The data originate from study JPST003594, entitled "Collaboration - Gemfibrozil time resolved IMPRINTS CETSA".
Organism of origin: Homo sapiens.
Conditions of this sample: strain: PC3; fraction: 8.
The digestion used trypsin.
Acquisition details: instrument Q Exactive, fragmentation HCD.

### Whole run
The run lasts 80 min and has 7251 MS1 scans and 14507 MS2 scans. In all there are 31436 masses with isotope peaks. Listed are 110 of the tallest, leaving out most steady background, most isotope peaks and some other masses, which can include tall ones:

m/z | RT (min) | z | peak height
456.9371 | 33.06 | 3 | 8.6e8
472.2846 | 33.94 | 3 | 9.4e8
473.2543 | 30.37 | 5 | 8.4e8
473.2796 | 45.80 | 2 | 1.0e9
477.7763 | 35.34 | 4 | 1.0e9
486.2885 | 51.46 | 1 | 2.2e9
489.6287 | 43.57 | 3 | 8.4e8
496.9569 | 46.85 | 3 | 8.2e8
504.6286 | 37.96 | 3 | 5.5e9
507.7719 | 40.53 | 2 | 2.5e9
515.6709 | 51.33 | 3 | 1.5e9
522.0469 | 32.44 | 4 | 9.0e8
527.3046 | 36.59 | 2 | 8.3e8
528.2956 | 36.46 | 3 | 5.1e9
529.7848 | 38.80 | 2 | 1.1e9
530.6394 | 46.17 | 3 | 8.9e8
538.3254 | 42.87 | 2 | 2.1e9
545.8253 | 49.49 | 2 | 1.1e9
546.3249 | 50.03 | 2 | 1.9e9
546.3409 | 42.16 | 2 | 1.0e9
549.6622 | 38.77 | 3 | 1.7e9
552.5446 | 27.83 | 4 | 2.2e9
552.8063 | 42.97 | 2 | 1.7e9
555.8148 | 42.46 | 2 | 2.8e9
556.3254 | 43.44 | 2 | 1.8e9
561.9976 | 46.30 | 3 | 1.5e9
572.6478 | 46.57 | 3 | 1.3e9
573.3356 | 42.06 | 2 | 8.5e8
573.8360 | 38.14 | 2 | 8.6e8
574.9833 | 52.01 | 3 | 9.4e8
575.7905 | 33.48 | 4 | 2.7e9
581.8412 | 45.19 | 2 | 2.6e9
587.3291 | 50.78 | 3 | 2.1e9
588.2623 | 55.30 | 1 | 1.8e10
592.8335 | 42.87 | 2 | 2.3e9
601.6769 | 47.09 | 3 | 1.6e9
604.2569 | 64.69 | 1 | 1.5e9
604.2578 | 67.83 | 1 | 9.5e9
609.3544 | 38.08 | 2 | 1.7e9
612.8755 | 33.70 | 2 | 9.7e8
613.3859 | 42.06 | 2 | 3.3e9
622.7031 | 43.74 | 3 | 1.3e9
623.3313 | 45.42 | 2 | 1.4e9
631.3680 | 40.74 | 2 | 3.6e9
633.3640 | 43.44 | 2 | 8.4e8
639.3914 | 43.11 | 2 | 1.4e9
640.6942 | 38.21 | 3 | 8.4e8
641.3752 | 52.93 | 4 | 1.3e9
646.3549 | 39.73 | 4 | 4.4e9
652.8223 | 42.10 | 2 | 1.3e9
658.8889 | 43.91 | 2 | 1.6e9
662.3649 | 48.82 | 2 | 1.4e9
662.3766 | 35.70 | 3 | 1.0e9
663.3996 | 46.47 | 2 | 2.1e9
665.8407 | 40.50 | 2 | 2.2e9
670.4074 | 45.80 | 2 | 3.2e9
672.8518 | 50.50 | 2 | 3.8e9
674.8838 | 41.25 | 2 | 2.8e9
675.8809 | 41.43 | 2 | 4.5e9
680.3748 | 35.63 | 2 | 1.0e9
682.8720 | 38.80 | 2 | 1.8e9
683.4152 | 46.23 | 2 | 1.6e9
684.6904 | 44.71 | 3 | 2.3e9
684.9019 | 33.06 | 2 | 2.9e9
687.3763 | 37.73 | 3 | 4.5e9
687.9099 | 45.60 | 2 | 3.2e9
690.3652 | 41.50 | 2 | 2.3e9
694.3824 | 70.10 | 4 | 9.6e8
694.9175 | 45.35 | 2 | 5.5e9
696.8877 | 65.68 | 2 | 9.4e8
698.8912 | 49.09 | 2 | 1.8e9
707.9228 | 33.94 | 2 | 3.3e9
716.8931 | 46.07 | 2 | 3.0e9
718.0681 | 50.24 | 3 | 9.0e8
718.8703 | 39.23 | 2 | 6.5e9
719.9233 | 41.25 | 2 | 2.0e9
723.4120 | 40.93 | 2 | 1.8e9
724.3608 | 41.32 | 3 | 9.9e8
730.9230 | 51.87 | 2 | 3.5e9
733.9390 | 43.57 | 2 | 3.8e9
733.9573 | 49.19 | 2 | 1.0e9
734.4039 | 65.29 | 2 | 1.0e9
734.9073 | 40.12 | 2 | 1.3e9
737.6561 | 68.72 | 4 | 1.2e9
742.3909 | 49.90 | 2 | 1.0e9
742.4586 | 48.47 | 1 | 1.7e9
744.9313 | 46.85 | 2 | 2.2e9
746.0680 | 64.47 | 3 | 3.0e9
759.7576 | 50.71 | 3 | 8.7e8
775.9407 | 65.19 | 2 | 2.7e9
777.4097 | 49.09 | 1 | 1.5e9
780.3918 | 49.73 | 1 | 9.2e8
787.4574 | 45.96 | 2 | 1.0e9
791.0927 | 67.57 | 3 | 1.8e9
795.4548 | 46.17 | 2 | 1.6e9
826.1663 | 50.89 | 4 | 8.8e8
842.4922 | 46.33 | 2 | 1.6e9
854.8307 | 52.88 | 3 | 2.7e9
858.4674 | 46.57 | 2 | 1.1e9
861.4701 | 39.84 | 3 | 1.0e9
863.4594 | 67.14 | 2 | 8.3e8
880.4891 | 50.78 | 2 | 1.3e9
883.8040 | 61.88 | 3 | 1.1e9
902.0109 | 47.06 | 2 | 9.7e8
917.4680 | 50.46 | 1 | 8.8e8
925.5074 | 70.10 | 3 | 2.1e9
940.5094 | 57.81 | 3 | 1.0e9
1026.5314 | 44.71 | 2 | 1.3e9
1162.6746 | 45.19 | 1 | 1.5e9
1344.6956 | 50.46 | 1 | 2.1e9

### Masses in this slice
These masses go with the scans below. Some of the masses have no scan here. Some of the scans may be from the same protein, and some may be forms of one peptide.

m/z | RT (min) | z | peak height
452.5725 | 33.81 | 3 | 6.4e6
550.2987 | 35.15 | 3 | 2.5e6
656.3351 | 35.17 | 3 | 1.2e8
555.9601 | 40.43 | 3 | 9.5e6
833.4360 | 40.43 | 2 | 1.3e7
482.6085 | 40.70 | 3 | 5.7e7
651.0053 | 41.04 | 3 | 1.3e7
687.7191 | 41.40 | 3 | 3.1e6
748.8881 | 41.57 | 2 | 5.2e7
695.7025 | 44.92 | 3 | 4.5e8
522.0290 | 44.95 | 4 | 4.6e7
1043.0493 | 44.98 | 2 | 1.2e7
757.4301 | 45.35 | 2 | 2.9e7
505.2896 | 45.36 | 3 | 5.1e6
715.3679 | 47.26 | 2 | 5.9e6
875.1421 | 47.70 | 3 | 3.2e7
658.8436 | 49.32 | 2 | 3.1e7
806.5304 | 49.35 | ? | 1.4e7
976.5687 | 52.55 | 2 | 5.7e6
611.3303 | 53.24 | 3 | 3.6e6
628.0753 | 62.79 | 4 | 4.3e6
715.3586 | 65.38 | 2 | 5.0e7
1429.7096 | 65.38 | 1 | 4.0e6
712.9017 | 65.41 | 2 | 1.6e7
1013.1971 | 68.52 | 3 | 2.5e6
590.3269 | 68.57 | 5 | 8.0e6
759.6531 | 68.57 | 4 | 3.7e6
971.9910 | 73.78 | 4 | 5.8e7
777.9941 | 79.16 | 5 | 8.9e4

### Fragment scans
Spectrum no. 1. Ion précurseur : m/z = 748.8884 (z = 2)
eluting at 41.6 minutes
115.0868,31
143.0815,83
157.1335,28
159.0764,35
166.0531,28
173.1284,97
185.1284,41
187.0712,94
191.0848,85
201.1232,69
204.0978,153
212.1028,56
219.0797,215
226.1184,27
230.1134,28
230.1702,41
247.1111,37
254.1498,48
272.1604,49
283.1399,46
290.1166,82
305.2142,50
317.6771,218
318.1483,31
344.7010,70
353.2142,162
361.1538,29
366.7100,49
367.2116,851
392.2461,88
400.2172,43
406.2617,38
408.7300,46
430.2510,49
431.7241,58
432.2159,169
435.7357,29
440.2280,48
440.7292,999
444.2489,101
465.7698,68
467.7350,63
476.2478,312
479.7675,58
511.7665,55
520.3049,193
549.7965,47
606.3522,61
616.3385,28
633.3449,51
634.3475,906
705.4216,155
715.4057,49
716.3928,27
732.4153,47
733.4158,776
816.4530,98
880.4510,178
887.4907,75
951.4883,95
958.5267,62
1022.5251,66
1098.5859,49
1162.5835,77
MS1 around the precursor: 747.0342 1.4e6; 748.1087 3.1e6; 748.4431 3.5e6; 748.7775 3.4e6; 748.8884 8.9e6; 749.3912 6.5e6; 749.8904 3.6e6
Annotated peaks:
204.0978	y2 +AN
392.2461	b1 +[+304.2071]-S
520.3049	b2 +Q
634.3475	b3 +N
733.4158	b4 +V
880.4510	b5 +M[+15.9949]
951.4883	b6 +A
1022.5251	b7 +A
187.0712	y2-NH3
616.3385	b3-H2O
715.4057	b4-H2O
716.3928	b4-NH3
816.4530	b5-CH4SO
887.4907	b6-CH4SO
958.5267	b7-CH4SO
1162.5835	b9-H2O
606.3522	a3
705.4216	a4
212.1028	int(AAS-H2O)
230.1134	int(AAS)
254.1498	int(ASI-H2O)
272.1604	int(ASI)
290.1166	int(M[+15.9949]AA)
318.1483	int(VM[+15.9949]A)
361.1538	int(NVM[+15.9949])
305.2142	tag ion
Candidates:
- [+304.2071]-SQNVM[+15.9949]AAASIAN: secure
Source protein: T-complex protein 1 subunit alpha (TCP1, P17987)

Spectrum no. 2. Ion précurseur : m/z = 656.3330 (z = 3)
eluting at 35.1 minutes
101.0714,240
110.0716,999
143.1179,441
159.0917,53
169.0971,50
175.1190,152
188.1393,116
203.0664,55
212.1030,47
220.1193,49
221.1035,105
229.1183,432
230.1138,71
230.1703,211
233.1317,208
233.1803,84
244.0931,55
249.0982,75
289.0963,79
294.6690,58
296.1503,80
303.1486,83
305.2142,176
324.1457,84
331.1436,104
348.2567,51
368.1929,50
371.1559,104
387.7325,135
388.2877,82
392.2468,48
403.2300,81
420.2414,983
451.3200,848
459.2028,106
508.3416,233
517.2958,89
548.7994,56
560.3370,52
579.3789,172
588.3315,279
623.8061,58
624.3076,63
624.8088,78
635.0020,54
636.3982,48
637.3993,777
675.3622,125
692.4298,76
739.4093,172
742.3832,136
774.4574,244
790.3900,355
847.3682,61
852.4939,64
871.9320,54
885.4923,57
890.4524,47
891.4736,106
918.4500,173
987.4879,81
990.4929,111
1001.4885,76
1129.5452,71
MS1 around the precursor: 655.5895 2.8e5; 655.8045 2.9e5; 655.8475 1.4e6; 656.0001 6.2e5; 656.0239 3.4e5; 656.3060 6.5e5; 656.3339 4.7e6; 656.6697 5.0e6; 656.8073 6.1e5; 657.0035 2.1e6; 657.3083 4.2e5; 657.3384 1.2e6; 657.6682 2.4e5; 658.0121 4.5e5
Annotated peaks:
451.3200	y1 +K[+304.2071]
637.3993	y2 +W
774.4574	y3 +H
387.7325	y3^2+
420.2414	b1 +[+304.2071]-D
517.2958	b2 +P
588.3315	b3 +A
675.3622	b4 +S
790.3900	b5 +D
918.4500	b6 +Q
885.4923	y4-NH3
1001.4885	b7-CH4SO
1129.5452	b8-CH4SO
392.2468	a1
560.3370	a3
890.4524	a6
635.0020	parent-CH4SO^3+
169.0971	int(PA)
203.0664	int(SD)
244.0931	int(DQ)
296.1503	int(HW-CO)
324.1457	int(HW)
371.1559	int(PASD)
101.0714	Q immonium
110.0716	H immonium
159.0917	W immonium
305.2142	tag ion
Candidates:
- [+304.2071]-DPASDQM[+15.9949]QHWK[+304.2071]: secure
Source protein: Catalase (CAT, P04040)

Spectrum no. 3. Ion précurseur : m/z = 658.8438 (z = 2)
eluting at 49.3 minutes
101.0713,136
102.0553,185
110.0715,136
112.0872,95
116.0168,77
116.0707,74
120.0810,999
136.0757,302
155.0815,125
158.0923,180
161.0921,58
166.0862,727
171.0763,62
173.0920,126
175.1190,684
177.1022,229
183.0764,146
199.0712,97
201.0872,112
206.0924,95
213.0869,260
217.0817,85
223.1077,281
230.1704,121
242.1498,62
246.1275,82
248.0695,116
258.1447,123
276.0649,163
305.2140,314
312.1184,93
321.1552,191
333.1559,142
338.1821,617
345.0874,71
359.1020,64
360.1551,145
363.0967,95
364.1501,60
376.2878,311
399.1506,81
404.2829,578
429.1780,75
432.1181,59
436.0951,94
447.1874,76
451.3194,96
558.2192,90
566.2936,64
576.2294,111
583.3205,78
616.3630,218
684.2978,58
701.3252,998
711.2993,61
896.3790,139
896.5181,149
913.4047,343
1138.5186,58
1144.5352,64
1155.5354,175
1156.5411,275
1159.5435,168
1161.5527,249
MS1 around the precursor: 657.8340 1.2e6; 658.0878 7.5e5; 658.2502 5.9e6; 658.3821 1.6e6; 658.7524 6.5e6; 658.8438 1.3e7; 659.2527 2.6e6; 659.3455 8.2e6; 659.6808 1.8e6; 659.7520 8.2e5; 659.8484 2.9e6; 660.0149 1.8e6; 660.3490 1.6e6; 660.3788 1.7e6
Annotated peaks:
175.1190	y1 +R
338.1821	y2 +Y
701.3252	y5 +FSE
913.4047	y7 +PD
404.2829	b1 +[+304.2071]-V
616.3630	b3 +PD
158.0923	y1-NH3
321.1552	y2-NH3
684.2978	y5-NH3
896.3790	y7-NH3
376.2878	a1
199.0712	int(SE-H2O)
213.0869	int(PD)
217.0817	int(SE)
360.1551	int(PDF)
364.1501	int(FSE)
447.1874	int(PDFS)
576.2294	int(PDFSE)
102.0553	E immonium
112.0872	R-NH3 immonium
120.0810	F immonium
136.0757	Y immonium
305.2140	tag ion
Candidates:
- [+304.2071]-VPDFSEYR: probable
Source protein: Putative cytochrome b-c1 complex subunit Rieske-like protein 1 (UQCRFS1P1, P0C7P4) (or a close relative)

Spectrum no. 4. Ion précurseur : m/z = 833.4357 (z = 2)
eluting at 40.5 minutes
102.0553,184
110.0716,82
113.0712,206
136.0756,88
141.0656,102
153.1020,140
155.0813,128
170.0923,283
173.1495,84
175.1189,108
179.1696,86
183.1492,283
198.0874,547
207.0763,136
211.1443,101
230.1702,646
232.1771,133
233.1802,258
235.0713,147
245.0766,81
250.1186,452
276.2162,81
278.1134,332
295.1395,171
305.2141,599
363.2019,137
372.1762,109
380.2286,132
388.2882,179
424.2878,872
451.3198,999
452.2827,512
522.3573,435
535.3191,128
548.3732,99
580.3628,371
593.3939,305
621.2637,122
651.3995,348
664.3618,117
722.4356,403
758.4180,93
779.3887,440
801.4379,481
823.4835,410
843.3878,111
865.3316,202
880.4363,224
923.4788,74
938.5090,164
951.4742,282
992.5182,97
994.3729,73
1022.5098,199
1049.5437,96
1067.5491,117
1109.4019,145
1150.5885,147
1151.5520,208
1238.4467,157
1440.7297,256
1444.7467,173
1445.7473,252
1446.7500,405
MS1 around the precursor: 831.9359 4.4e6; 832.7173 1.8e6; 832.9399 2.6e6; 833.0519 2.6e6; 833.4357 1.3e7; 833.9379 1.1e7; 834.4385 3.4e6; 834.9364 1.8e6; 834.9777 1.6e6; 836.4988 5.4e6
Annotated peaks:
451.3198	y1 +K[+304.2071]
580.3628	y2 +E
651.3995	y3 +A
722.4356	y4 +A
823.4835	y5 +T
938.5090	y6 +D
1067.5491	y7 +E
452.2827	b1 +[+304.2071]-F
843.3878	b4 +M[+15.9949]ED
1049.5437	y7-H2O
1150.5885	y8-CH4SO
535.3191	b2-CH4SO
664.3618	b3-CH4SO
779.3887	b4-CH4SO
880.4363	b5-CH4SO
951.4742	b6-CH4SO
1022.5098	b7-CH4SO
1151.5520	b8-CH4SO
424.2878	a1
801.4379	parent-CH4SO^2+
102.0553	E immonium
305.2141	tag ion
Candidates:
- [+304.2071]-FM[+15.9949]EDTAAEK[+304.2071]: secure
Source protein: Aminoacylase-1 (ACY1, Q03154)

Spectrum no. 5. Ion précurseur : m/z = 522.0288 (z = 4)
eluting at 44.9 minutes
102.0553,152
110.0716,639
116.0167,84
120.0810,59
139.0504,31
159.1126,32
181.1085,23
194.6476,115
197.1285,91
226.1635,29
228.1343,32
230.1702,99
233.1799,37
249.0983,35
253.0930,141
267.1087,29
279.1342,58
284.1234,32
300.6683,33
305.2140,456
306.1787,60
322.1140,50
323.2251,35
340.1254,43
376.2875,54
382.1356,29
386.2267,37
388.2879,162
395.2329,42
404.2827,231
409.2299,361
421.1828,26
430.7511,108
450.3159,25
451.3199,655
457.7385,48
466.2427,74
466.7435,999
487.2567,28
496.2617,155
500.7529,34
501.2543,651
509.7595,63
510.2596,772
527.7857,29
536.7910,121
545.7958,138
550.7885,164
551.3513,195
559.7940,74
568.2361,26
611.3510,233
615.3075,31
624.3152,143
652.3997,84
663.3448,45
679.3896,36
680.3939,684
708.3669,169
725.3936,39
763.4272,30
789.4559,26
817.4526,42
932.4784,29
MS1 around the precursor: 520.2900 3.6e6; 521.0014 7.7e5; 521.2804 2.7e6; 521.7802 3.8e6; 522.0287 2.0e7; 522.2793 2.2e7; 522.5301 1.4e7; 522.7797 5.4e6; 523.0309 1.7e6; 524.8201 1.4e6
Annotated peaks:
451.3199	y1 +K[+304.2071]
226.1635	y1^2+
611.3510	y2 +C[+57.0215]
306.1787	y2^2+
725.3936	y3 +N
404.2827	b1 +[+304.2071]-V
551.3513	b2 +F
680.3939	b3 +E
817.4526	b4 +H
409.2299	b4^2+
932.4784	b5 +D
466.7435	b5^2+
510.2596	b6^2+ +S
559.7940	b7^2+ +V
624.3152	b8^2+ +E
708.3669	y3-NH3
457.7385	b5-H2O^2+
501.2543	b6-H2O^2+
550.7885	b7-H2O^2+
615.3075	b8-H2O^2+
376.2875	a1
652.3997	a3
789.4559	a4
228.1343	int(LN)
249.0983	int(EH-H2O)
253.0930	int(HD)
267.1087	int(EH)
322.1140	int(HDS-H2O)
340.1254	int(HDS)
382.1356	int(EHD)
102.0553	E immonium
110.0716	H immonium
120.0810	F immonium
305.2140	tag ion
Candidates:
- [+304.2071]-VFEHDSVELNC[+57.0215]K[+304.2071]: secure
Source protein: S-formylglutathione hydrolase (ESD, P10768)

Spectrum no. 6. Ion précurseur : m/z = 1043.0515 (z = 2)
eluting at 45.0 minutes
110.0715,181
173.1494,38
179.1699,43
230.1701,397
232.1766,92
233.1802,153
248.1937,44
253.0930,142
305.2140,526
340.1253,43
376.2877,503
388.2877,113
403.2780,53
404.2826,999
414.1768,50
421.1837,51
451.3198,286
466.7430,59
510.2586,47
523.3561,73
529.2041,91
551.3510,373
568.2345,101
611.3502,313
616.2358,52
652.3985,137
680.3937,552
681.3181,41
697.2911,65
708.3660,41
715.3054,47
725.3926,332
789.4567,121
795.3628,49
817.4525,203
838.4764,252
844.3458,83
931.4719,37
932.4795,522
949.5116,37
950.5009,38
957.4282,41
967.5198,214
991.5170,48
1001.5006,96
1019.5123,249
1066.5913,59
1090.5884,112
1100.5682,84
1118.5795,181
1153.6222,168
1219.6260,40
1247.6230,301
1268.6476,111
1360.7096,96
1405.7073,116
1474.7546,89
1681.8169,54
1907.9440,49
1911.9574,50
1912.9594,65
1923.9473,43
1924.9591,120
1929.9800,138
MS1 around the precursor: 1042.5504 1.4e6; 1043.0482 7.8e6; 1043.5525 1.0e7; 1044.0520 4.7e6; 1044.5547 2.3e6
Same neutral mass as scan 5, at another charge and at about the same time. Recurring here: scan 5's b2, b3, b4, b5, b6^2+, y1, y2 and y3.
Annotated peaks:
451.3198	y1 +K[+304.2071]
611.3502	y2 +C[+57.0215]
725.3926	y3 +N
838.4764	y4 +L
967.5198	y5 +E
1066.5913	y6 +V
1153.6222	y7 +S
1268.6476	y8 +D
1405.7073	y9 +H
1681.8169	y11 +FE
404.2826	b1 +[+304.2071]-V
551.3510	b2 +F
680.3937	b3 +E
817.4525	b4 +H
932.4795	b5 +D
1019.5123	b6 +S
510.2586	b6^2+
1118.5795	b7 +V
1247.6230	b8 +E
1360.7096	b9 +L
1474.7546	b10 +N
708.3660	y3-NH3
949.5116	y5-H2O
950.5009	y5-NH3
1001.5006	b6-H2O
1100.5682	b7-H2O
376.2877	a1
523.3561	a2
652.3985	a3
789.4567	a4
991.5170	a6
1090.5884	a7
1219.6260	a8
253.0930	int(HD)
340.1253	int(HDS)
414.1768	int(FEH)
529.2041	int(FEHD)
110.0715	H immonium
305.2140	tag ion
Candidates:
- [+304.2071]-VFEHDSVELNC[+57.0215]K[+304.2071]: secure
Source protein: S-formylglutathione hydrolase (ESD, P10768)

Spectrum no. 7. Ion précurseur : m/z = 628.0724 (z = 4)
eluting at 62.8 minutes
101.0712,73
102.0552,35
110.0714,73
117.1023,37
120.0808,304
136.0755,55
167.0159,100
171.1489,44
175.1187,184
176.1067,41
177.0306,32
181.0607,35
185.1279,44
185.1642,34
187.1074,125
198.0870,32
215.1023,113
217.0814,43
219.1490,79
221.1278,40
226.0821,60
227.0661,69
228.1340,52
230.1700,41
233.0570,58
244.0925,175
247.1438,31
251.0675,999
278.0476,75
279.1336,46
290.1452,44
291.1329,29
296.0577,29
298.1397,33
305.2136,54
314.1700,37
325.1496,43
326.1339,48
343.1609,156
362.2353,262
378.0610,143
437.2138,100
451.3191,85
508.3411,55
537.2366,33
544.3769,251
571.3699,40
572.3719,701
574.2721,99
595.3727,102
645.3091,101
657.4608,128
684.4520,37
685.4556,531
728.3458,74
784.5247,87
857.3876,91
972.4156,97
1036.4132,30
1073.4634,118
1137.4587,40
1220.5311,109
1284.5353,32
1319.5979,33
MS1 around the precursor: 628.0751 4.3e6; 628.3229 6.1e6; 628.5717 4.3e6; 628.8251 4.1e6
Annotated peaks:
175.1187	y1 +R
290.1452	y2 +D
437.2138	y3 +F
574.2721	y4 +H
645.3091	y5 +A
1036.4132	y8 +DEM[+15.9949]
1137.4587	y9 +T
1284.5353	y10 +F
362.2353	b1 +[+304.2071]-G
572.3719	b3 +PL
685.4556	b4 +L
784.5247	b5 +V
728.3458	y6-CH4SO
857.3876	y7-CH4SO
972.4156	y8-CH4SO
1073.4634	y9-CH4SO
1220.5311	y10-CH4SO
1319.5979	y11-CH4SO
544.3769	a3
657.4608	a4
187.1074	int(DV-CO)
215.1023	int(DV)
217.0814	int(TD)
219.1490	int(VF-CO)
228.1340	int(VQ)
244.0925	int(QD)
247.1438	int(VF)
314.1700	int(DVV)
343.1609	int(VQD)
101.0712	Q immonium
102.0552	E immonium
110.0714	H immonium
120.0808	F immonium
305.2136	tag ion
Candidates:
- [+304.2071]-GPLLVQDVVFTDEM[+15.9949]AHFDR: secure
Source protein: Catalase (CAT, P04040)

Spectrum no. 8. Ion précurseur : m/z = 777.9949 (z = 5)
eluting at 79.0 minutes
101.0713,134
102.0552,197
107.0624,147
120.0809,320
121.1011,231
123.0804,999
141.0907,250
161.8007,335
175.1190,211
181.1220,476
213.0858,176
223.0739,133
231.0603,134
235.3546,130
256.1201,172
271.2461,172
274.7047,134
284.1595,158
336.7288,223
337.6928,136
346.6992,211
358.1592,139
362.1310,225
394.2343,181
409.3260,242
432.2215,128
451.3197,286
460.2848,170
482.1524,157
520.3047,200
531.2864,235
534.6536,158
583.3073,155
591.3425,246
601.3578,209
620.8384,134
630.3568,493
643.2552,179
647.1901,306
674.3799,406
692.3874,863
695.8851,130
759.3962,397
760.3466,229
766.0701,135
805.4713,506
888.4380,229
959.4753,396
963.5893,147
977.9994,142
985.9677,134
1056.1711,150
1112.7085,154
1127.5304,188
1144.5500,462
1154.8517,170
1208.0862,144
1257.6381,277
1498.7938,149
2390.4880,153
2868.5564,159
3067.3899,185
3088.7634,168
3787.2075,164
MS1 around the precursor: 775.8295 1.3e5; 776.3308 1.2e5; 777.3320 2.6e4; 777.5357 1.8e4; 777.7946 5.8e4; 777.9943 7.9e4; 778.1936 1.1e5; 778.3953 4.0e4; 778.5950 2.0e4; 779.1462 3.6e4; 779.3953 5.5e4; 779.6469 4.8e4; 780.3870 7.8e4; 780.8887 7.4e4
Annotated peaks:
175.1190	y1 +R
432.2215	y3 +QE
531.2864	y4 +V
630.3568	y5 +V
759.3962	y6 +E
888.4380	y7 +E
959.4753	y8 +A
1144.5500	y10 +GQ
1257.6381	y11 +L
520.3047	b3 +[+304.2071]-ASG
591.3425	b4 +A
692.3874	b5 +T
805.4713	b6 +I
1127.5304	y10-NH3
674.3799	b5-H2O
358.1592	int(EEV)
101.0713	Q immonium
102.0552	E immonium
120.0809	F immonium
Candidates:
- [+304.2071]-ASGATILSTLANLEGEETFEAAM[+15.9949]LGQAEEVVQER isolated at M+1: probable
Source protein: T-complex protein 1 subunit alpha (TCP1, P17987)

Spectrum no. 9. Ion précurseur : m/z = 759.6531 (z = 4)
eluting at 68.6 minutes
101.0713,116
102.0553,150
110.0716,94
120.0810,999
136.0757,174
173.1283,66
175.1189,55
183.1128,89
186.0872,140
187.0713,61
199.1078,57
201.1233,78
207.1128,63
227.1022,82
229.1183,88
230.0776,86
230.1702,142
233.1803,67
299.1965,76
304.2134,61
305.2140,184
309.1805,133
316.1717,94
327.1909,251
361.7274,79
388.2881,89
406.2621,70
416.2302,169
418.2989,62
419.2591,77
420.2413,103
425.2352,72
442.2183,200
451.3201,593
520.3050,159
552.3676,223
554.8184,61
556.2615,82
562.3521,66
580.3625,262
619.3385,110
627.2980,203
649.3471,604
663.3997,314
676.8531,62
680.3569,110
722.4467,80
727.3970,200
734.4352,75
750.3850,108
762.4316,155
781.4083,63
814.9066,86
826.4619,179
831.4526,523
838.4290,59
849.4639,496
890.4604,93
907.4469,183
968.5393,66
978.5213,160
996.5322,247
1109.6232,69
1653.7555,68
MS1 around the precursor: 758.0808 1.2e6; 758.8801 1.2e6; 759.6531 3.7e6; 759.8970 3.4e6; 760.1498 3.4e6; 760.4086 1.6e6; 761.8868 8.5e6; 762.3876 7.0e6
Annotated peaks:
451.3201	y1 +K[+304.2071]
304.2134	y2^2+ +R
722.4467	y3 +D
361.7274	y3^2+
554.8184	y7^2+
619.3385	y8^2+ +E
676.8531	y9^2+ +D
750.3850	y10^2+ +F
814.9066	y11^2+ +E
907.4469	y13^2+ +GQ
419.2591	b1 +[+304.2071]-N
520.3050	b2 +T
649.3471	b3 +E
762.4316	b4 +I
849.4639	b5 +S
996.5322	b6 +F
1109.6232	b7 +I
831.4526	b5-H2O
978.5213	b6-H2O
734.4352	a4
968.5393	a6
173.1283	int(IS-CO)
183.1128	int(IS-H2O)
186.0872	int(GQ)
187.0713	int(AD)
201.1233	int(IS)
229.1183	int(EV)
101.0713	Q immonium
102.0553	E immonium
120.0810	F immonium
305.2140	tag ion
Candidates:
- [+304.2071]-NTEISFILGQEFDEVTADDRK[+304.2071]: secure
Source protein: Fatty acid-binding protein, adipocyte (FABP4, P15090)

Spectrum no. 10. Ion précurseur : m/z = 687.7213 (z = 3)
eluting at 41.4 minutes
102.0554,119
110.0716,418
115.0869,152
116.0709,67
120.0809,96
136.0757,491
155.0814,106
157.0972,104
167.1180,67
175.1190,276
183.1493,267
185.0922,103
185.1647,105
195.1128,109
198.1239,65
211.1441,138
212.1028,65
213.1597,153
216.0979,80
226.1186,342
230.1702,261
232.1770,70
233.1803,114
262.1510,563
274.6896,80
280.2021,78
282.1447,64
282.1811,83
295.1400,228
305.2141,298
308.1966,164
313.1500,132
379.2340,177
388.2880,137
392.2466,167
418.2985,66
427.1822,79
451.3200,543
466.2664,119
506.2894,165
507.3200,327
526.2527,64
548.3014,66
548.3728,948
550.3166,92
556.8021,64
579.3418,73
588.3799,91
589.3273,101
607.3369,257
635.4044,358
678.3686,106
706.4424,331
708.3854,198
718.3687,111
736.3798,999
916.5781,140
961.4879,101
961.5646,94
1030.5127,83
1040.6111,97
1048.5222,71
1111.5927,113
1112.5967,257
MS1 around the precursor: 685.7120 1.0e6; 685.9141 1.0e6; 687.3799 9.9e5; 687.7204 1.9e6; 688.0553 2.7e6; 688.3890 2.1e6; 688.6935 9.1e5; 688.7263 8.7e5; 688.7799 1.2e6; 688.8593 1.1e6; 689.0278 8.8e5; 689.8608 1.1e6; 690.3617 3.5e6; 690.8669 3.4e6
Annotated peaks:
451.3200	y1 +K[+304.2071]
548.3728	y2 +P
274.6896	y2^2+
635.4044	y3 +S
706.4424	y4 +A
916.5781	y6 +PI
507.3200	y7^2+ +P
392.2466	b1 +[+304.2071]-S
506.2894	b2 +N
607.3369	b3 +T
736.3798	b4 +E
961.4879	b6 +PQ
1048.5222	b7 +S
589.3273	b3-H2O
718.3687	b4-H2O
1030.5127	b7-H2O
579.3418	a3
708.3854	a4
157.0972	int(SP-CO)
167.1180	int(PP-CO)
183.1493	int(PI-CO)
185.0922	int(SP)
195.1128	int(PP)
198.1239	int(PQ-CO)
211.1441	int(PI)
216.0979	int(NT)
226.1186	int(PQ)
282.1447	int(SPP)
282.1811	int(PIA)
295.1400	int(PQS-H2O)
308.1966	int(PPI)
313.1500	int(PQS)
379.2340	int(PPIA)
466.2664	int(PPIAS)
102.0554	E immonium
305.2141	tag ion
Candidates:
- [+304.2071]-SNTEPQSPPIASPK[+304.2071]: secure
Source protein: TATA element modulatory factor (TMF1, P82094)

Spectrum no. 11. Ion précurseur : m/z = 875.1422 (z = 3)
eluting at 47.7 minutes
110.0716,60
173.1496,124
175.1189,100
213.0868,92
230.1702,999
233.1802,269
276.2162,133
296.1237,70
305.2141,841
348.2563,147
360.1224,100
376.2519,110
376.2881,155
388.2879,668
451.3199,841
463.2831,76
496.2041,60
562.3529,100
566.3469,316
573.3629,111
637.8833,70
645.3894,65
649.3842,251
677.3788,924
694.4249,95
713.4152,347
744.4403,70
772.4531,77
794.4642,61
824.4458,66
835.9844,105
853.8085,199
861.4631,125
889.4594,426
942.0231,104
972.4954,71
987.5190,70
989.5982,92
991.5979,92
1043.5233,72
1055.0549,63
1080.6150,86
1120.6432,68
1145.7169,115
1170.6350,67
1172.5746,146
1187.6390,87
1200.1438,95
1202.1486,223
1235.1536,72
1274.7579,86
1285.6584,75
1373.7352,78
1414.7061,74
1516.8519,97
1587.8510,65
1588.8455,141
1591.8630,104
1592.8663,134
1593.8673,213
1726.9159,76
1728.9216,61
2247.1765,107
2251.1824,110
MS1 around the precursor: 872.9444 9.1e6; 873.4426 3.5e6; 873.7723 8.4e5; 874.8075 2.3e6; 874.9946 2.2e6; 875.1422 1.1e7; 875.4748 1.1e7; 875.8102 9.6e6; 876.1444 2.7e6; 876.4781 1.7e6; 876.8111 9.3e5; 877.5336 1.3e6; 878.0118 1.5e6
Annotated peaks:
451.3199	y1 +K[+304.2071]
566.3469	y2 +D
713.4152	y3 +F
1145.7169	y4 +K[+304.2071]
573.3629	y4^2+
1274.7579	y5 +E
637.8833	y5^2+
694.4249	y6^2+ +I
794.4642	y8^2+ +AE
677.3788	b3 +[+42.0106]-SDK[+304.2071]
889.4594	b5 +PD
972.4954	b6-CH4SO
1172.5746	b8-CH4SO
1285.6584	b9-CH4SO
1414.7061	b10-CH4SO
649.3842	a3
861.4631	a5
853.8085	parent-CH4SO^3+
360.1224	int(PDM[+15.9949])
645.3894	int(DK[+304.2071]P)
824.4458	int(EK[+304.2071]FD)
305.2141	tag ion
Candidates:
- [+42.0106]-SDK[+304.2071]PDM[+15.9949]AEIEK[+304.2071]FDK[+304.2071]: secure
Source protein: Thymosin beta-4 (TMSB4X, P62328)
Likely interfering peptide: [+304.2071]-ASVTVGGEQISAIGR [z=2] - y1 175.1189, b2 463.2831, b3 562.3529, y7 744.4403, y10 987.5190, y12 1187.6390, y14 1373.7352

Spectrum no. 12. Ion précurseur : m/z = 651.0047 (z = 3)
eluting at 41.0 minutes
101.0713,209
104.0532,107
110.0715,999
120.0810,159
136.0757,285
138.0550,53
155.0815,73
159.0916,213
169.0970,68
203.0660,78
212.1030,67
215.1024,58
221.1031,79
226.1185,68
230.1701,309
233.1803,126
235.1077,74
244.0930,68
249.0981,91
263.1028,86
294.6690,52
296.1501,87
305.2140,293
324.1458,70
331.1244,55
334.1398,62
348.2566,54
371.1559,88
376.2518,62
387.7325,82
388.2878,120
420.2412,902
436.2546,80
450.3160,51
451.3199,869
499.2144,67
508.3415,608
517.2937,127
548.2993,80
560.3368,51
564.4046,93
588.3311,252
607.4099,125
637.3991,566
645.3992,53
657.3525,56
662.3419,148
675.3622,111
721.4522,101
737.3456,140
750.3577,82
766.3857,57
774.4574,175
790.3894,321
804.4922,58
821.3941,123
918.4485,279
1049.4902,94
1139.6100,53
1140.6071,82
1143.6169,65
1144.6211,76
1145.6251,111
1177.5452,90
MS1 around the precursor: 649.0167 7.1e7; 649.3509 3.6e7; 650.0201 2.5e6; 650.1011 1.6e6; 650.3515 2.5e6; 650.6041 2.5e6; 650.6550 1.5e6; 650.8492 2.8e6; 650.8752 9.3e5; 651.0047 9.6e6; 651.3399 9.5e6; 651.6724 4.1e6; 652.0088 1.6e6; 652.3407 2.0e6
Relative to scan 2, the neutral mass is about 15.98 Da lighter. Recurring here: scan 2's b3, b4, b5, b6, y1, y2, y3 and y3^2+.
Annotated peaks:
451.3199	y1 +K[+304.2071]
637.3991	y2 +W
774.4574	y3 +H
387.7325	y3^2+
766.3857	y10^2+
420.2412	b1 +[+304.2071]-D
517.2937	b2 +P
588.3311	b3 +A
675.3622	b4 +S
790.3894	b5 +D
918.4485	b6 +Q
1049.4902	b7 +M
1177.5452	b8 +Q
657.3525	b4-H2O
560.3368	a3
169.0970	int(PA)
203.0660	int(SD)
244.0930	int(DQ)
296.1501	int(HW-CO)
324.1458	int(HW)
331.1244	int(SDQ)
371.1559	int(PASD)
499.2144	int(PASDQ)
101.0713	Q immonium
104.0532	M immonium
110.0715	H immonium
159.0916	W immonium
305.2140	tag ion
Candidates:
- [+304.2071]-DPASDQMQHWK[+304.2071]: secure
Source protein: Catalase (CAT, P04040)

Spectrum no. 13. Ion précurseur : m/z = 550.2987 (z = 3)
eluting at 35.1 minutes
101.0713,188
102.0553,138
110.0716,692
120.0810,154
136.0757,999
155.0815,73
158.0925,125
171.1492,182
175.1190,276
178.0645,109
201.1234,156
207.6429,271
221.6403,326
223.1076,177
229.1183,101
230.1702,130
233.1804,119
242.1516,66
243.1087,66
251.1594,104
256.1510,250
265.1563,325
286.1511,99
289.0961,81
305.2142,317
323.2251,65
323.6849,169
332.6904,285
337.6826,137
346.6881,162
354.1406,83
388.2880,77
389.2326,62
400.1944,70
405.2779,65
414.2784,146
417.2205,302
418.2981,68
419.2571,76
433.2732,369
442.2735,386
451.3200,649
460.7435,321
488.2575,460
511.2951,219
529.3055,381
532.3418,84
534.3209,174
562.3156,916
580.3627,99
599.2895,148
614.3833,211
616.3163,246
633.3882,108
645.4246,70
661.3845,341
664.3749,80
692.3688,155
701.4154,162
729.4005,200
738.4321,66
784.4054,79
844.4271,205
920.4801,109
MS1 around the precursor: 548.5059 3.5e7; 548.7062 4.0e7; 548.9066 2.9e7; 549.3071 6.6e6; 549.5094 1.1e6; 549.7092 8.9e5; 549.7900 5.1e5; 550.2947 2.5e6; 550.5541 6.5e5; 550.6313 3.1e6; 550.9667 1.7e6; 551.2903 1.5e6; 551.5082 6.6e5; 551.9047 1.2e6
Annotated peaks:
175.1190	y1 +R
417.2205	y5
488.2575	y6 +A
616.3163	y7 +Q
729.4005	y8 +L
844.4271	y9 +D
442.2735	b1 +[+304.2071]-H
221.6403	b1^2+
529.3055	b2 +S
265.1563	b2^2+
692.3688	b3 +Y
346.6881	b3^2+
920.4801	b5 +ID
460.7435	b5^2+
158.0925	y1-NH3
286.1511	y3-NH3
400.1944	y5-NH3
599.2895	y7-NH3
511.2951	b2-H2O
256.1510	b2-H2O^2+
337.6826	b3-H2O^2+
414.2784	a1
664.3749	a3
201.1234	int(ID-CO)
229.1183	int(ID)
242.1516	int(LQ)
243.1087	int(AGGG)
101.0713	Q immonium
110.0716	H immonium
136.0757	Y immonium
305.2142	tag ion
Candidates:
- [+304.2071]-HSYIDLQAGGGAR: probable
Source protein: Protein FAM171A2 (FAM171A2, A8MVW0)

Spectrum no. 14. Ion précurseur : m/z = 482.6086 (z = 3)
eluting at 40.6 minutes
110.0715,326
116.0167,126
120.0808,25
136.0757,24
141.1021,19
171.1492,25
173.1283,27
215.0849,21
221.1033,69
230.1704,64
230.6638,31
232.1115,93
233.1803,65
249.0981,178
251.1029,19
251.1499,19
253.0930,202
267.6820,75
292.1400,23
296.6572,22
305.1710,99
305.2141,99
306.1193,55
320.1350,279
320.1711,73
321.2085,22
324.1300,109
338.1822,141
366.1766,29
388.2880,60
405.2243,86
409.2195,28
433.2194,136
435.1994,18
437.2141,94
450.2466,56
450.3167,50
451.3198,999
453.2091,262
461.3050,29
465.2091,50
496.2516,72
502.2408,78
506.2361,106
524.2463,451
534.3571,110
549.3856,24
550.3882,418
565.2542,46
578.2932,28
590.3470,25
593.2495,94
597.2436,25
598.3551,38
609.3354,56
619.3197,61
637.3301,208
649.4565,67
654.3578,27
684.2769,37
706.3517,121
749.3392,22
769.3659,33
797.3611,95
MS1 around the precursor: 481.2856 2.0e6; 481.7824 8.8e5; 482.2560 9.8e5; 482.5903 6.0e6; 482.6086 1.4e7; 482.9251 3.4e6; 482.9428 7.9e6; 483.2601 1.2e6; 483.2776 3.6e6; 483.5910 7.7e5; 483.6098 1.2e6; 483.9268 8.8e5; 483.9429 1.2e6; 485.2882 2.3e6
Annotated peaks:
451.3198	y1 +K[+304.2071]
550.3882	y2 +V
649.4565	y3 +V
338.1822	b3 +SLH
453.2091	b4 +D
524.2463	b5 +A
637.3301	b6 +L
797.3611	b7 +C[+57.0215]
320.1711	b3-H2O
435.1994	b4-H2O
506.2361	b5-H2O
619.3197	b6-H2O
173.1283	a2
496.2516	a5
609.3354	a6
769.3659	a7
251.1499	int(LH)
253.0930	int(HD)
324.1300	int(HDA)
366.1766	int(LHD)
437.2141	int(LHDA)
110.0715	H immonium
305.2141	tag ion
Candidates:
- SLHDALC[+57.0215]VVK[+304.2071]: secure
Source protein: T-complex protein 1 subunit alpha (TCP1, P17987)

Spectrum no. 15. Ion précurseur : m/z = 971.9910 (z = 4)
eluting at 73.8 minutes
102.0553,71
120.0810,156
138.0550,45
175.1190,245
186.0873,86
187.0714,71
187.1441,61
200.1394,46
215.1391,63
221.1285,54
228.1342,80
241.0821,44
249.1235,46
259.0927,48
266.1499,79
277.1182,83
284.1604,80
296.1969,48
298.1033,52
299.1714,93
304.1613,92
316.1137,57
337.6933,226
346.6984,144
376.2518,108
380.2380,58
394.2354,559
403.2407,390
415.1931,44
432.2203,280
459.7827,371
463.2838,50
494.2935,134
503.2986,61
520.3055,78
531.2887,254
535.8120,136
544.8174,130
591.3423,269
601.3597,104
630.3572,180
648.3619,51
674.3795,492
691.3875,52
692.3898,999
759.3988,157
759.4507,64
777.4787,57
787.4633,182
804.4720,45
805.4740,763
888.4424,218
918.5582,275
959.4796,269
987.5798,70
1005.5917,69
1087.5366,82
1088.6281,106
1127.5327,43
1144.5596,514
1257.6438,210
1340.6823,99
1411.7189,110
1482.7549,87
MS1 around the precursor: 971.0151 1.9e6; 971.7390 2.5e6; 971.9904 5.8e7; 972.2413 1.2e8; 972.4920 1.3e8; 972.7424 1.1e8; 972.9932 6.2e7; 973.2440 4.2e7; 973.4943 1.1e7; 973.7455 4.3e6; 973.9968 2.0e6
Annotated peaks:
175.1190	y1 +R
304.1613	y2 +E
432.2203	y3 +Q
531.2887	y4 +V
266.1499	y4^2+
630.3572	y5 +V
759.3988	y6 +E
888.4424	y7 +E
959.4796	y8 +A
1087.5366	y9 +Q
1144.5596	y10 +G
1257.6438	y11 +L
376.2518	b1 +[+304.2071]-A
463.2838	b2 +S
520.3055	b3 +G
591.3423	b4 +A
692.3898	b5 +T
805.4740	b6 +I
918.5582	b7 +L
1005.5917	b8 +S
415.1931	y3-NH3
1127.5327	y10-NH3
1340.6823	y12-CH4SO
1411.7189	y13-CH4SO
1482.7549	y14-CH4SO
674.3795	b5-H2O
787.4633	b6-H2O
987.5798	b8-H2O
1088.6281	b9-H2O
777.4787	a6
186.0873	int(AN)
187.0714	int(EG)
187.1441	int(TI-CO)
200.1394	int(NL-CO)
215.1391	int(TI)
221.1285	int(TF-CO)
228.1342	int(NL)
241.0821	int(EE-H2O)
249.1235	int(TF)
259.0927	int(EE)
277.1182	int(FE)
298.1033	int(EGE-H2O)
299.1714	int(LAN)
316.1137	int(EGE)
102.0553	E immonium
120.0810	F immonium
Candidates:
- [+304.2071]-ASGATILSTLANLEGEETFEAAM[+15.9949]LGQAEEVVQER: secure
Source protein: T-complex protein 1 subunit alpha (TCP1, P17987)

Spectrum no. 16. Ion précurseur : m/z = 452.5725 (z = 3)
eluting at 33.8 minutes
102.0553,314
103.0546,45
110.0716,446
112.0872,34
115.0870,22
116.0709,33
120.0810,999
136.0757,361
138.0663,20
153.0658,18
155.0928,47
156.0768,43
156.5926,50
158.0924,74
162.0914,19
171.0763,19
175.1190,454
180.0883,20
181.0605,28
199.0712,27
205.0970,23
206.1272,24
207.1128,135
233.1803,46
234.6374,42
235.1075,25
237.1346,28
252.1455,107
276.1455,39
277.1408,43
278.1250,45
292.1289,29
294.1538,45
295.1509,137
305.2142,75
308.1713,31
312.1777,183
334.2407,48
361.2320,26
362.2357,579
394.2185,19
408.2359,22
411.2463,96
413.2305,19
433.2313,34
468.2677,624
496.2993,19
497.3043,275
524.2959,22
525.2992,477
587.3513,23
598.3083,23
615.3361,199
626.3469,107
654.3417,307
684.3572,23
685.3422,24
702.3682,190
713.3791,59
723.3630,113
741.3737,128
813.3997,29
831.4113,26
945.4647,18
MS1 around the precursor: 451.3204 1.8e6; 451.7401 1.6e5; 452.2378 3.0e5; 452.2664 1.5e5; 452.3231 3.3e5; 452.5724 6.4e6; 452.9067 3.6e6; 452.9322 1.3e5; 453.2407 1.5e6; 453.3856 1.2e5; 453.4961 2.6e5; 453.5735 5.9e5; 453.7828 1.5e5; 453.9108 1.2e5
Annotated peaks:
175.1190	y1 +R
312.1777	y2 +H
156.5926	y2^2+
411.2463	y3 +V
206.1272	y3^2+
468.2677	y4 +G
234.6374	y4^2+
615.3361	y5 +F
308.1713	y5^2+
702.3682	y6 +S
831.4113	y7 +E
362.2357	b1 +[+304.2071]-G
525.2992	b2 +Y
654.3417	b3 +E
741.3737	b4 +S
945.4647	b6 +FG
158.0924	y1-NH3
295.1509	y2-NH3
394.2185	y3-NH3
598.3083	y5-NH3
684.3572	y6-H2O
685.3422	y6-NH3
813.3997	y7-H2O
723.3630	b4-H2O
334.2407	a1
497.3043	a2
626.3469	a3
713.3791	a4
205.0970	int(FG)
207.1128	int(SF-CO)
235.1075	int(SF)
237.1346	int(VH)
292.1289	int(SFG)
294.1538	int(GVH)
102.0553	E immonium
110.0716	H immonium
112.0872	R-NH3 immonium
120.0810	F immonium
136.0757	Y immonium
305.2142	tag ion
Candidates:
- [+304.2071]-GYESFGVHR: secure
Source protein: 1,4-alpha-glucan-branching enzyme (GBE1, Q04446)

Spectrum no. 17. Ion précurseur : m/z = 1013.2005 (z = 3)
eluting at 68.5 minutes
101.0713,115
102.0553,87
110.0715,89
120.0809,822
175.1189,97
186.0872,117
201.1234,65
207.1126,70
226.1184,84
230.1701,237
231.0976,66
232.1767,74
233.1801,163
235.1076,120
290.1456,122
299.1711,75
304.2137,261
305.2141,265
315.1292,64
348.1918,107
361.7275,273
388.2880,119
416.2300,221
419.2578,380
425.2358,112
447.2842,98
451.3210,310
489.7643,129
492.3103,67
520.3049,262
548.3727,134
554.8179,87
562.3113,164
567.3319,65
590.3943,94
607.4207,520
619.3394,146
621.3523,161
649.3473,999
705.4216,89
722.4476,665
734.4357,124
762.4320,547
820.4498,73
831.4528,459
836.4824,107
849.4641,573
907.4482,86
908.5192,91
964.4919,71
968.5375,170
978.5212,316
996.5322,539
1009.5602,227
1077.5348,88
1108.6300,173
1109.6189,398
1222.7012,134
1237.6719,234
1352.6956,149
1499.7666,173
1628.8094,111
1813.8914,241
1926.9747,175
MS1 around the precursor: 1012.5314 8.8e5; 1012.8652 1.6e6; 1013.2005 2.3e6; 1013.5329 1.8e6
Annotated peaks:
451.3210	y1 +K[+304.2071]
607.4207	y2 +R
304.2137	y2^2+
722.4476	y3 +D
361.7275	y3^2+
908.5192	y5 +AD
1009.5602	y6 +T
1108.6300	y7 +V
554.8179	y7^2+
1237.6719	y8 +E
619.3394	y8^2+
1352.6956	y9 +D
1499.7666	y10 +F
1628.8094	y11 +E
1813.8914	y13 +GQ
907.4482	y13^2+
1926.9747	y14 +L
419.2578	b1 +[+304.2071]-N
520.3049	b2 +T
649.3473	b3 +E
762.4320	b4 +I
849.4641	b5 +S
996.5322	b6 +F
1109.6189	b7 +I
1222.7012	b8 +L
590.3943	y2-NH3
705.4216	y3-NH3
820.4498	y4-NH3
831.4528	b5-H2O
978.5212	b6-H2O
492.3103	a2
621.3523	a3
734.4357	a4
968.5375	a6
186.0872	int(GQ)
201.1234	int(IS)
207.1126	int(SF-CO)
231.0976	int(TE)
235.1076	int(SF)
299.1711	int(LGQ)
315.1292	int(GQE)
348.1918	int(ISF)
101.0713	Q immonium
102.0553	E immonium
120.0809	F immonium
305.2141	tag ion
Candidates:
- [+304.2071]-NTEISFILGQEFDEVTADDRK[+304.2071] isolated at M+2: secure
Source protein: Fatty acid-binding protein, adipocyte (FABP4, P15090)

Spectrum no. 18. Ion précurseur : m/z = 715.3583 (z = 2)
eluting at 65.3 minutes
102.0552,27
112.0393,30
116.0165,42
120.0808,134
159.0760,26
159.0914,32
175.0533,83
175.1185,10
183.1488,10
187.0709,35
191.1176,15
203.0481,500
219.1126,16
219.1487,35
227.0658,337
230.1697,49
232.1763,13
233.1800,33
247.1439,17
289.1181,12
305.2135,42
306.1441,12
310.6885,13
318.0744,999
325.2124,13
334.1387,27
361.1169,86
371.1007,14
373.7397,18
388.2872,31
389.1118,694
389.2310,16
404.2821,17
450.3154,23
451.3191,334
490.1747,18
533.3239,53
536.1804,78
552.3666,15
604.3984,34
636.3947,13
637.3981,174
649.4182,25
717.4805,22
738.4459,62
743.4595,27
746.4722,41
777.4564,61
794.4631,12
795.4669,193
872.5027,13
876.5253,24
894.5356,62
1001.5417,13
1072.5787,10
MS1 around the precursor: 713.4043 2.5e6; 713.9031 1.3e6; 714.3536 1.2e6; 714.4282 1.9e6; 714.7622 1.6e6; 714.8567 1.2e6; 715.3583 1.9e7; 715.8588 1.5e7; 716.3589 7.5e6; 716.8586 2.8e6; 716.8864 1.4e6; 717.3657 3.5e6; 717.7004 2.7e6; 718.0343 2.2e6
Annotated peaks:
451.3191	y1 +K[+304.2071]
637.3981	y2 +W
738.4459	y3 +T
795.4669	y4 +G
894.5356	y5 +V
203.0481	b1 +[+42.0106]-C[+57.0215]
318.0744	b2 +D
389.1118	b3 +A
536.1804	b4 +F
777.4564	y4-H2O
389.2310	y4-H2O^2+
876.5253	y5-H2O
371.1007	b3-H2O
175.0533	a1
361.1169	a3
159.0760	int(GT)
187.0709	int(DA)
191.1176	int(AF-CO)
219.1126	int(AF)
219.1487	int(FV-CO)
247.1439	int(FV)
334.1387	int(DAF)
120.0808	F immonium
159.0914	W immonium
305.2135	tag ion
Candidates:
- [+42.0106]-C[+57.0215]DAFVGTWK[+304.2071]: secure
Source protein: Fatty acid-binding protein, adipocyte (FABP4, P15090)

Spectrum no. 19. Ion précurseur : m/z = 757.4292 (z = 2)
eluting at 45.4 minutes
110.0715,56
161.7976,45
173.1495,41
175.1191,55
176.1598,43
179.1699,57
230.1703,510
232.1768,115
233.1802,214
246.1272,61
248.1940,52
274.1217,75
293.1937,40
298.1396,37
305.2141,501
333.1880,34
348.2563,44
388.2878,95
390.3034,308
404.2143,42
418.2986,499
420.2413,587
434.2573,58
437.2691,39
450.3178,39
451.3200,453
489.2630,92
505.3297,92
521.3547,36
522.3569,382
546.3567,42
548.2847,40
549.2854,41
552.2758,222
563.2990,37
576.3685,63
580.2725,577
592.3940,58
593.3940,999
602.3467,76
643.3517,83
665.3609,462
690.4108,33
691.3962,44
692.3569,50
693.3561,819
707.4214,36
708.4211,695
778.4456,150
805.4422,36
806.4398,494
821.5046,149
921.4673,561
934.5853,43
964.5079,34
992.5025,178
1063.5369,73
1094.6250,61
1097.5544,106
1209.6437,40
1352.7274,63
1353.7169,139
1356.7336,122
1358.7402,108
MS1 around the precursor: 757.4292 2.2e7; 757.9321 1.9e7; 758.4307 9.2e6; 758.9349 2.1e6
Annotated peaks:
451.3200	y1 +K[+304.2071]
522.3569	y2 +A
593.3940	y3 +A
708.4211	y4 +N[+0.9840]
821.5046	y5 +I
934.5853	y6 +L
1094.6250	y7 +C[+57.0215]
420.2413	b1 +[+304.2071]-D
580.2725	b2 +C[+57.0215]
693.3561	b3 +L
806.4398	b4 +I
921.4673	b5 +N[+0.9840]
992.5025	b6 +A
1063.5369	b7 +A
505.3297	y2-NH3
576.3685	y3-NH3
690.4108	y4-H2O
691.3962	y4-NH3
552.2758	a2
665.3609	a3
778.4456	a4
964.5079	a6
246.1272	int(C[+57.0215]L-CO)
274.1217	int(C[+57.0215]L)
305.2141	tag ion
Candidates:
- [+304.2071]-DC[+57.0215]LIN[+0.9840]AAK[+304.2071]: secure
Source protein: T-complex protein 1 subunit alpha (TCP1, P17987)

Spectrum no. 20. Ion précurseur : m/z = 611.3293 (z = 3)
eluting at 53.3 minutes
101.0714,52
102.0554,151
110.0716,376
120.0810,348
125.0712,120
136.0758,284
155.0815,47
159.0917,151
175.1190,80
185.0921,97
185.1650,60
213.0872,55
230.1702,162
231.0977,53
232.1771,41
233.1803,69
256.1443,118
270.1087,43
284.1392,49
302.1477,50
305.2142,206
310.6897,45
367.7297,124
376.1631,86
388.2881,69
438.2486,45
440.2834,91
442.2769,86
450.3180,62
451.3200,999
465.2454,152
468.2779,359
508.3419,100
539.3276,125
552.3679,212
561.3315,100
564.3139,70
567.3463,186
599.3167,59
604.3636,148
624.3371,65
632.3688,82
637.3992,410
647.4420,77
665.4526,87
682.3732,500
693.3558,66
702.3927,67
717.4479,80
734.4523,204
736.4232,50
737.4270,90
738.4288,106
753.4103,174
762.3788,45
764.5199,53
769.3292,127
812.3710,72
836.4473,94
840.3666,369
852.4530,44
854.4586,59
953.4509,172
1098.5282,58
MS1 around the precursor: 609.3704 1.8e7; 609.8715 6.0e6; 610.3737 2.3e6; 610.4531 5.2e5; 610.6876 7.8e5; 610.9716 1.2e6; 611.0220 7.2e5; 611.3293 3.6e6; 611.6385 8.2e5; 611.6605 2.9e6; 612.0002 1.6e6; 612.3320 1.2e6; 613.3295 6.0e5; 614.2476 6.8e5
Annotated peaks:
451.3200	y1 +K[+304.2071]
637.3992	y2 +W
734.4523	y3 +P
367.7297	y3^2+
468.2779	b1 +[+304.2071]-Y
567.3463	b2 +V
682.3732	b3 +D
753.4103	b4 +A
854.4586	b5 +T
1098.5282	b7 +ED
310.6897	y2-NH3^2+
836.4473	b5-H2O
440.2834	a1
185.0921	int(DP-CO)
213.0872	int(DP)
231.0977	int(TE)
256.1443	int(PW-CO)
284.1392	int(PW)
102.0554	E immonium
136.0758	Y immonium
159.0917	W immonium
305.2142	tag ion
Candidates:
- [+304.2071]-YVDATEDPWK[+304.2071]: secure
Source protein: S-formylglutathione hydrolase (ESD, P10768)

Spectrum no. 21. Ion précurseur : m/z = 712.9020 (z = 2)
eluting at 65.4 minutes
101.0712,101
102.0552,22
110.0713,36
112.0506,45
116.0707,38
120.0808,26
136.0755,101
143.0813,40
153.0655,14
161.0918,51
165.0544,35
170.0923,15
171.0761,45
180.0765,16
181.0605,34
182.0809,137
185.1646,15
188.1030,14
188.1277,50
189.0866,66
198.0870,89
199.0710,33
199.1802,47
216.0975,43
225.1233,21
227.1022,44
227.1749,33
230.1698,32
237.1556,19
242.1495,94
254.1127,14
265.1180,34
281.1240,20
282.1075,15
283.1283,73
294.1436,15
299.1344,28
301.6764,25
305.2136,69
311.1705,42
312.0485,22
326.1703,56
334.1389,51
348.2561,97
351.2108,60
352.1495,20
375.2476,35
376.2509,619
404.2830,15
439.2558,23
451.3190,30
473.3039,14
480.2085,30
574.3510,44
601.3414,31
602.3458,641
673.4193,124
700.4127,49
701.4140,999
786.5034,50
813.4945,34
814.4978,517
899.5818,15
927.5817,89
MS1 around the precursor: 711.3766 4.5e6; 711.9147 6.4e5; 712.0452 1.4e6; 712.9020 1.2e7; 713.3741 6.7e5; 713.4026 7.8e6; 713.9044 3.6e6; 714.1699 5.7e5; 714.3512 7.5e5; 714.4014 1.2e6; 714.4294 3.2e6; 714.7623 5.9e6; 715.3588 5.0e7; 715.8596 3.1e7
Annotated peaks:
182.0809	y1 +Y
283.1283	y2 +T
376.2509	b1 +[+304.2071]-A
473.3039	b2 +P
602.3458	b3 +E
701.4140	b4 +V
814.4978	b5 +L
927.5817	b6 +L
265.1180	y2-H2O
352.1495	y3-H2O
480.2085	y4-H2O
348.2561	a1
574.3510	a3
673.4193	a4
786.5034	a5
899.5818	a6
161.0918	int(ST-CO)
171.0761	int(ST-H2O)
188.1030	int(QS-CO)
189.0866	int(ST)
198.0870	int(QS-H2O)
199.1802	int(LL-CO)
216.0975	int(QS)
227.1022	int(PE)
227.1749	int(LL)
242.1495	int(LQ)
326.1703	int(PEV)
439.2558	int(PEVL)
101.0712	Q immonium
102.0552	E immonium
136.0755	Y immonium
305.2136	tag ion
Candidates:
- [+304.2071]-APEVLLQSTY: secure
Source protein: Cyclin-dependent kinase 4 (CDK4, P11802)

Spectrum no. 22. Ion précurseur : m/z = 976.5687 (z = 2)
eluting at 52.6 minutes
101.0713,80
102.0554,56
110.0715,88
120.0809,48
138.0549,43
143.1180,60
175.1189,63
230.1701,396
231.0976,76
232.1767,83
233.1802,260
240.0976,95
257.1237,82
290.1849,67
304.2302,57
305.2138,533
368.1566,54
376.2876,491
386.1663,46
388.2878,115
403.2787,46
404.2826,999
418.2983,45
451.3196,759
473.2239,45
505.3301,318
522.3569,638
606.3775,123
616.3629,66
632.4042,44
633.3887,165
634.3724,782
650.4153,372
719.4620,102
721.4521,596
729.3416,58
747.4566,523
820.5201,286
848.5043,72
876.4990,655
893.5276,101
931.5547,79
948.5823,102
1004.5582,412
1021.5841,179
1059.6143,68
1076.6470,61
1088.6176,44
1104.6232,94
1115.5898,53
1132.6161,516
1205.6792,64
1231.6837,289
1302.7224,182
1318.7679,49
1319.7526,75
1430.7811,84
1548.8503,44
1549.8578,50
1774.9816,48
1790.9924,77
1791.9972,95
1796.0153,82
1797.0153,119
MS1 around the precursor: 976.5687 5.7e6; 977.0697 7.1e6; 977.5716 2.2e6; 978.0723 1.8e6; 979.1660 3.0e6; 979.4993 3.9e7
Annotated peaks:
451.3196	y1 +K[+304.2071]
522.3569	y2 +A
650.4153	y3 +Q
721.4521	y4 +A
820.5201	y5 +V
948.5823	y6 +Q
1076.6470	y7 +Q
1205.6792	y8 +E
1318.7679	y9 +L
1548.8503	y11 +TE
404.2826	b1 +[+304.2071]-V
505.3301	b2 +T
634.3724	b3 +E
747.4566	b4 +L
876.4990	b5 +E
1004.5582	b6 +Q
1132.6161	b7 +Q
1231.6837	b8 +V
1302.7224	b9 +A
1430.7811	b10 +Q
632.4042	y3-H2O
633.3887	y3-NH3
931.5547	y6-NH3
1059.6143	y7-NH3
616.3629	b3-H2O
1115.5898	b7-NH3
376.2876	a1
606.3775	a3
719.4620	a4
848.5043	a5
1104.6232	a7
231.0976	int(TE)
257.1237	int(QQ)
368.1566	int(EQQ-H2O)
386.1663	int(EQQ)
473.2239	int(TELE)
101.0713	Q immonium
102.0554	E immonium
305.2138	tag ion
1549.8578	y11 isotope
Candidates:
- [+304.2071]-VTELEQQVAQAK[+304.2071]: secure
Source protein: SH3 domain-binding protein 5-like (SH3BP5L, Q7L8J4)

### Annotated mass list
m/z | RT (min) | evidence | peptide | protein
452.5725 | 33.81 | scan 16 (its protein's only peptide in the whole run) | [+304.2071]-GYESFGVHR | GBE1 (rests on one peptide)
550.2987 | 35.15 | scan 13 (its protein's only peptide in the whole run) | [+304.2071]-HSYIDLQAGGGAR | FAM171A2 (rests on one peptide)
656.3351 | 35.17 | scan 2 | [+304.2071]-DPASDQM[+15.9949]QHWK[+304.2071] | CAT
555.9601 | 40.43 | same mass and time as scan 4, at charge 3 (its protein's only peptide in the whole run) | [+304.2071]-FM[+15.9949]EDTAAEK[+304.2071] | ACY1 (rests on one peptide)
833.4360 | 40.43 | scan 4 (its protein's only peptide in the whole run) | [+304.2071]-FM[+15.9949]EDTAAEK[+304.2071] | ACY1 (rests on one peptide)
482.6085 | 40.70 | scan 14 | SLHDALC[+57.0215]VVK[+304.2071] | TCP1
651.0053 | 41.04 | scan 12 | [+304.2071]-DPASDQMQHWK[+304.2071] | CAT
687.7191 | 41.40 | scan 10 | [+304.2071]-SNTEPQSPPIASPK[+304.2071] | TMF1
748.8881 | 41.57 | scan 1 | [+304.2071]-SQNVM[+15.9949]AAASIAN | TCP1
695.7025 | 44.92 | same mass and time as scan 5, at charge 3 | [+304.2071]-VFEHDSVELNC[+57.0215]K[+304.2071] | ESD
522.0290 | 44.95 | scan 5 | [+304.2071]-VFEHDSVELNC[+57.0215]K[+304.2071] | ESD
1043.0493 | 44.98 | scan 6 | [+304.2071]-VFEHDSVELNC[+57.0215]K[+304.2071] | ESD
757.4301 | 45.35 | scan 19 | [+304.2071]-DC[+57.0215]LIN[+0.9840]AAK[+304.2071] | TCP1
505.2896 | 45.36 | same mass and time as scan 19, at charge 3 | [+304.2071]-DC[+57.0215]LIN[+0.9840]AAK[+304.2071] | TCP1
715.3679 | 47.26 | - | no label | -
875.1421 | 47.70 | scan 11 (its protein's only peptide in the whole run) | [+42.0106]-SDK[+304.2071]PDM[+15.9949]AEIEK[+304.2071]FDK[+304.2071] | TMSB4X (rests on one peptide)
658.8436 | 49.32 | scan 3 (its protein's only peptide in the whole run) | [+304.2071]-VPDFSEYR | UQCRFS1P1 (or a close relative) (rests on one peptide)
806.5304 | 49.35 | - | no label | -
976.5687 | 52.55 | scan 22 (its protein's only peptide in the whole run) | [+304.2071]-VTELEQQVAQAK[+304.2071] | SH3BP5L (rests on one peptide)
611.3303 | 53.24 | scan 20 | [+304.2071]-YVDATEDPWK[+304.2071] | ESD
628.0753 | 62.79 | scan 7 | [+304.2071]-GPLLVQDVVFTDEM[+15.9949]AHFDR | CAT
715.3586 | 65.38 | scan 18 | [+42.0106]-C[+57.0215]DAFVGTWK[+304.2071] | FABP4
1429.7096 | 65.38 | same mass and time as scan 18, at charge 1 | [+42.0106]-C[+57.0215]DAFVGTWK[+304.2071] | FABP4
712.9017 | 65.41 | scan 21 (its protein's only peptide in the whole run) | [+304.2071]-APEVLLQSTY | CDK4 (rests on one peptide)
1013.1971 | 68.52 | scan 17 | [+304.2071]-NTEISFILGQEFDEVTADDRK[+304.2071] isolated at M+2 | FABP4
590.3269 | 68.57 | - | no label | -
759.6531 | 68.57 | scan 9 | [+304.2071]-NTEISFILGQEFDEVTADDRK[+304.2071] | FABP4
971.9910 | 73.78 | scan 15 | [+304.2071]-ASGATILSTLANLEGEETFEAAM[+15.9949]LGQAEEVVQER | TCP1
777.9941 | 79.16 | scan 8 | [+304.2071]-ASGATILSTLANLEGEETFEAAM[+15.9949]LGQAEEVVQER isolated at M+1 | TCP1

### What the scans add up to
- Scans 1, 8, 14, 15 and 19: 4 peptides of T-complex protein 1 subunit alpha (TCP1, P17987). These scans cover residues 19-30, 146-153, 322-355 and 391-400 of its 556 residues.
- Scans 2, 7 and 12: 2 peptides of Catalase (CAT, P04040). These scans cover residues 6-16 and 48-66 of its 527 residues.
- Scans 5, 6 and 20: 2 peptides of S-formylglutathione hydrolase (ESD, P10768). These scans cover residues 18-29 and 106-115 of its 282 residues.
- Scans 9, 17 and 18: 2 peptides of Fatty acid-binding protein, adipocyte (FABP4, P15090). These scans cover residues 2-10 and 60-80 of its 132 residues.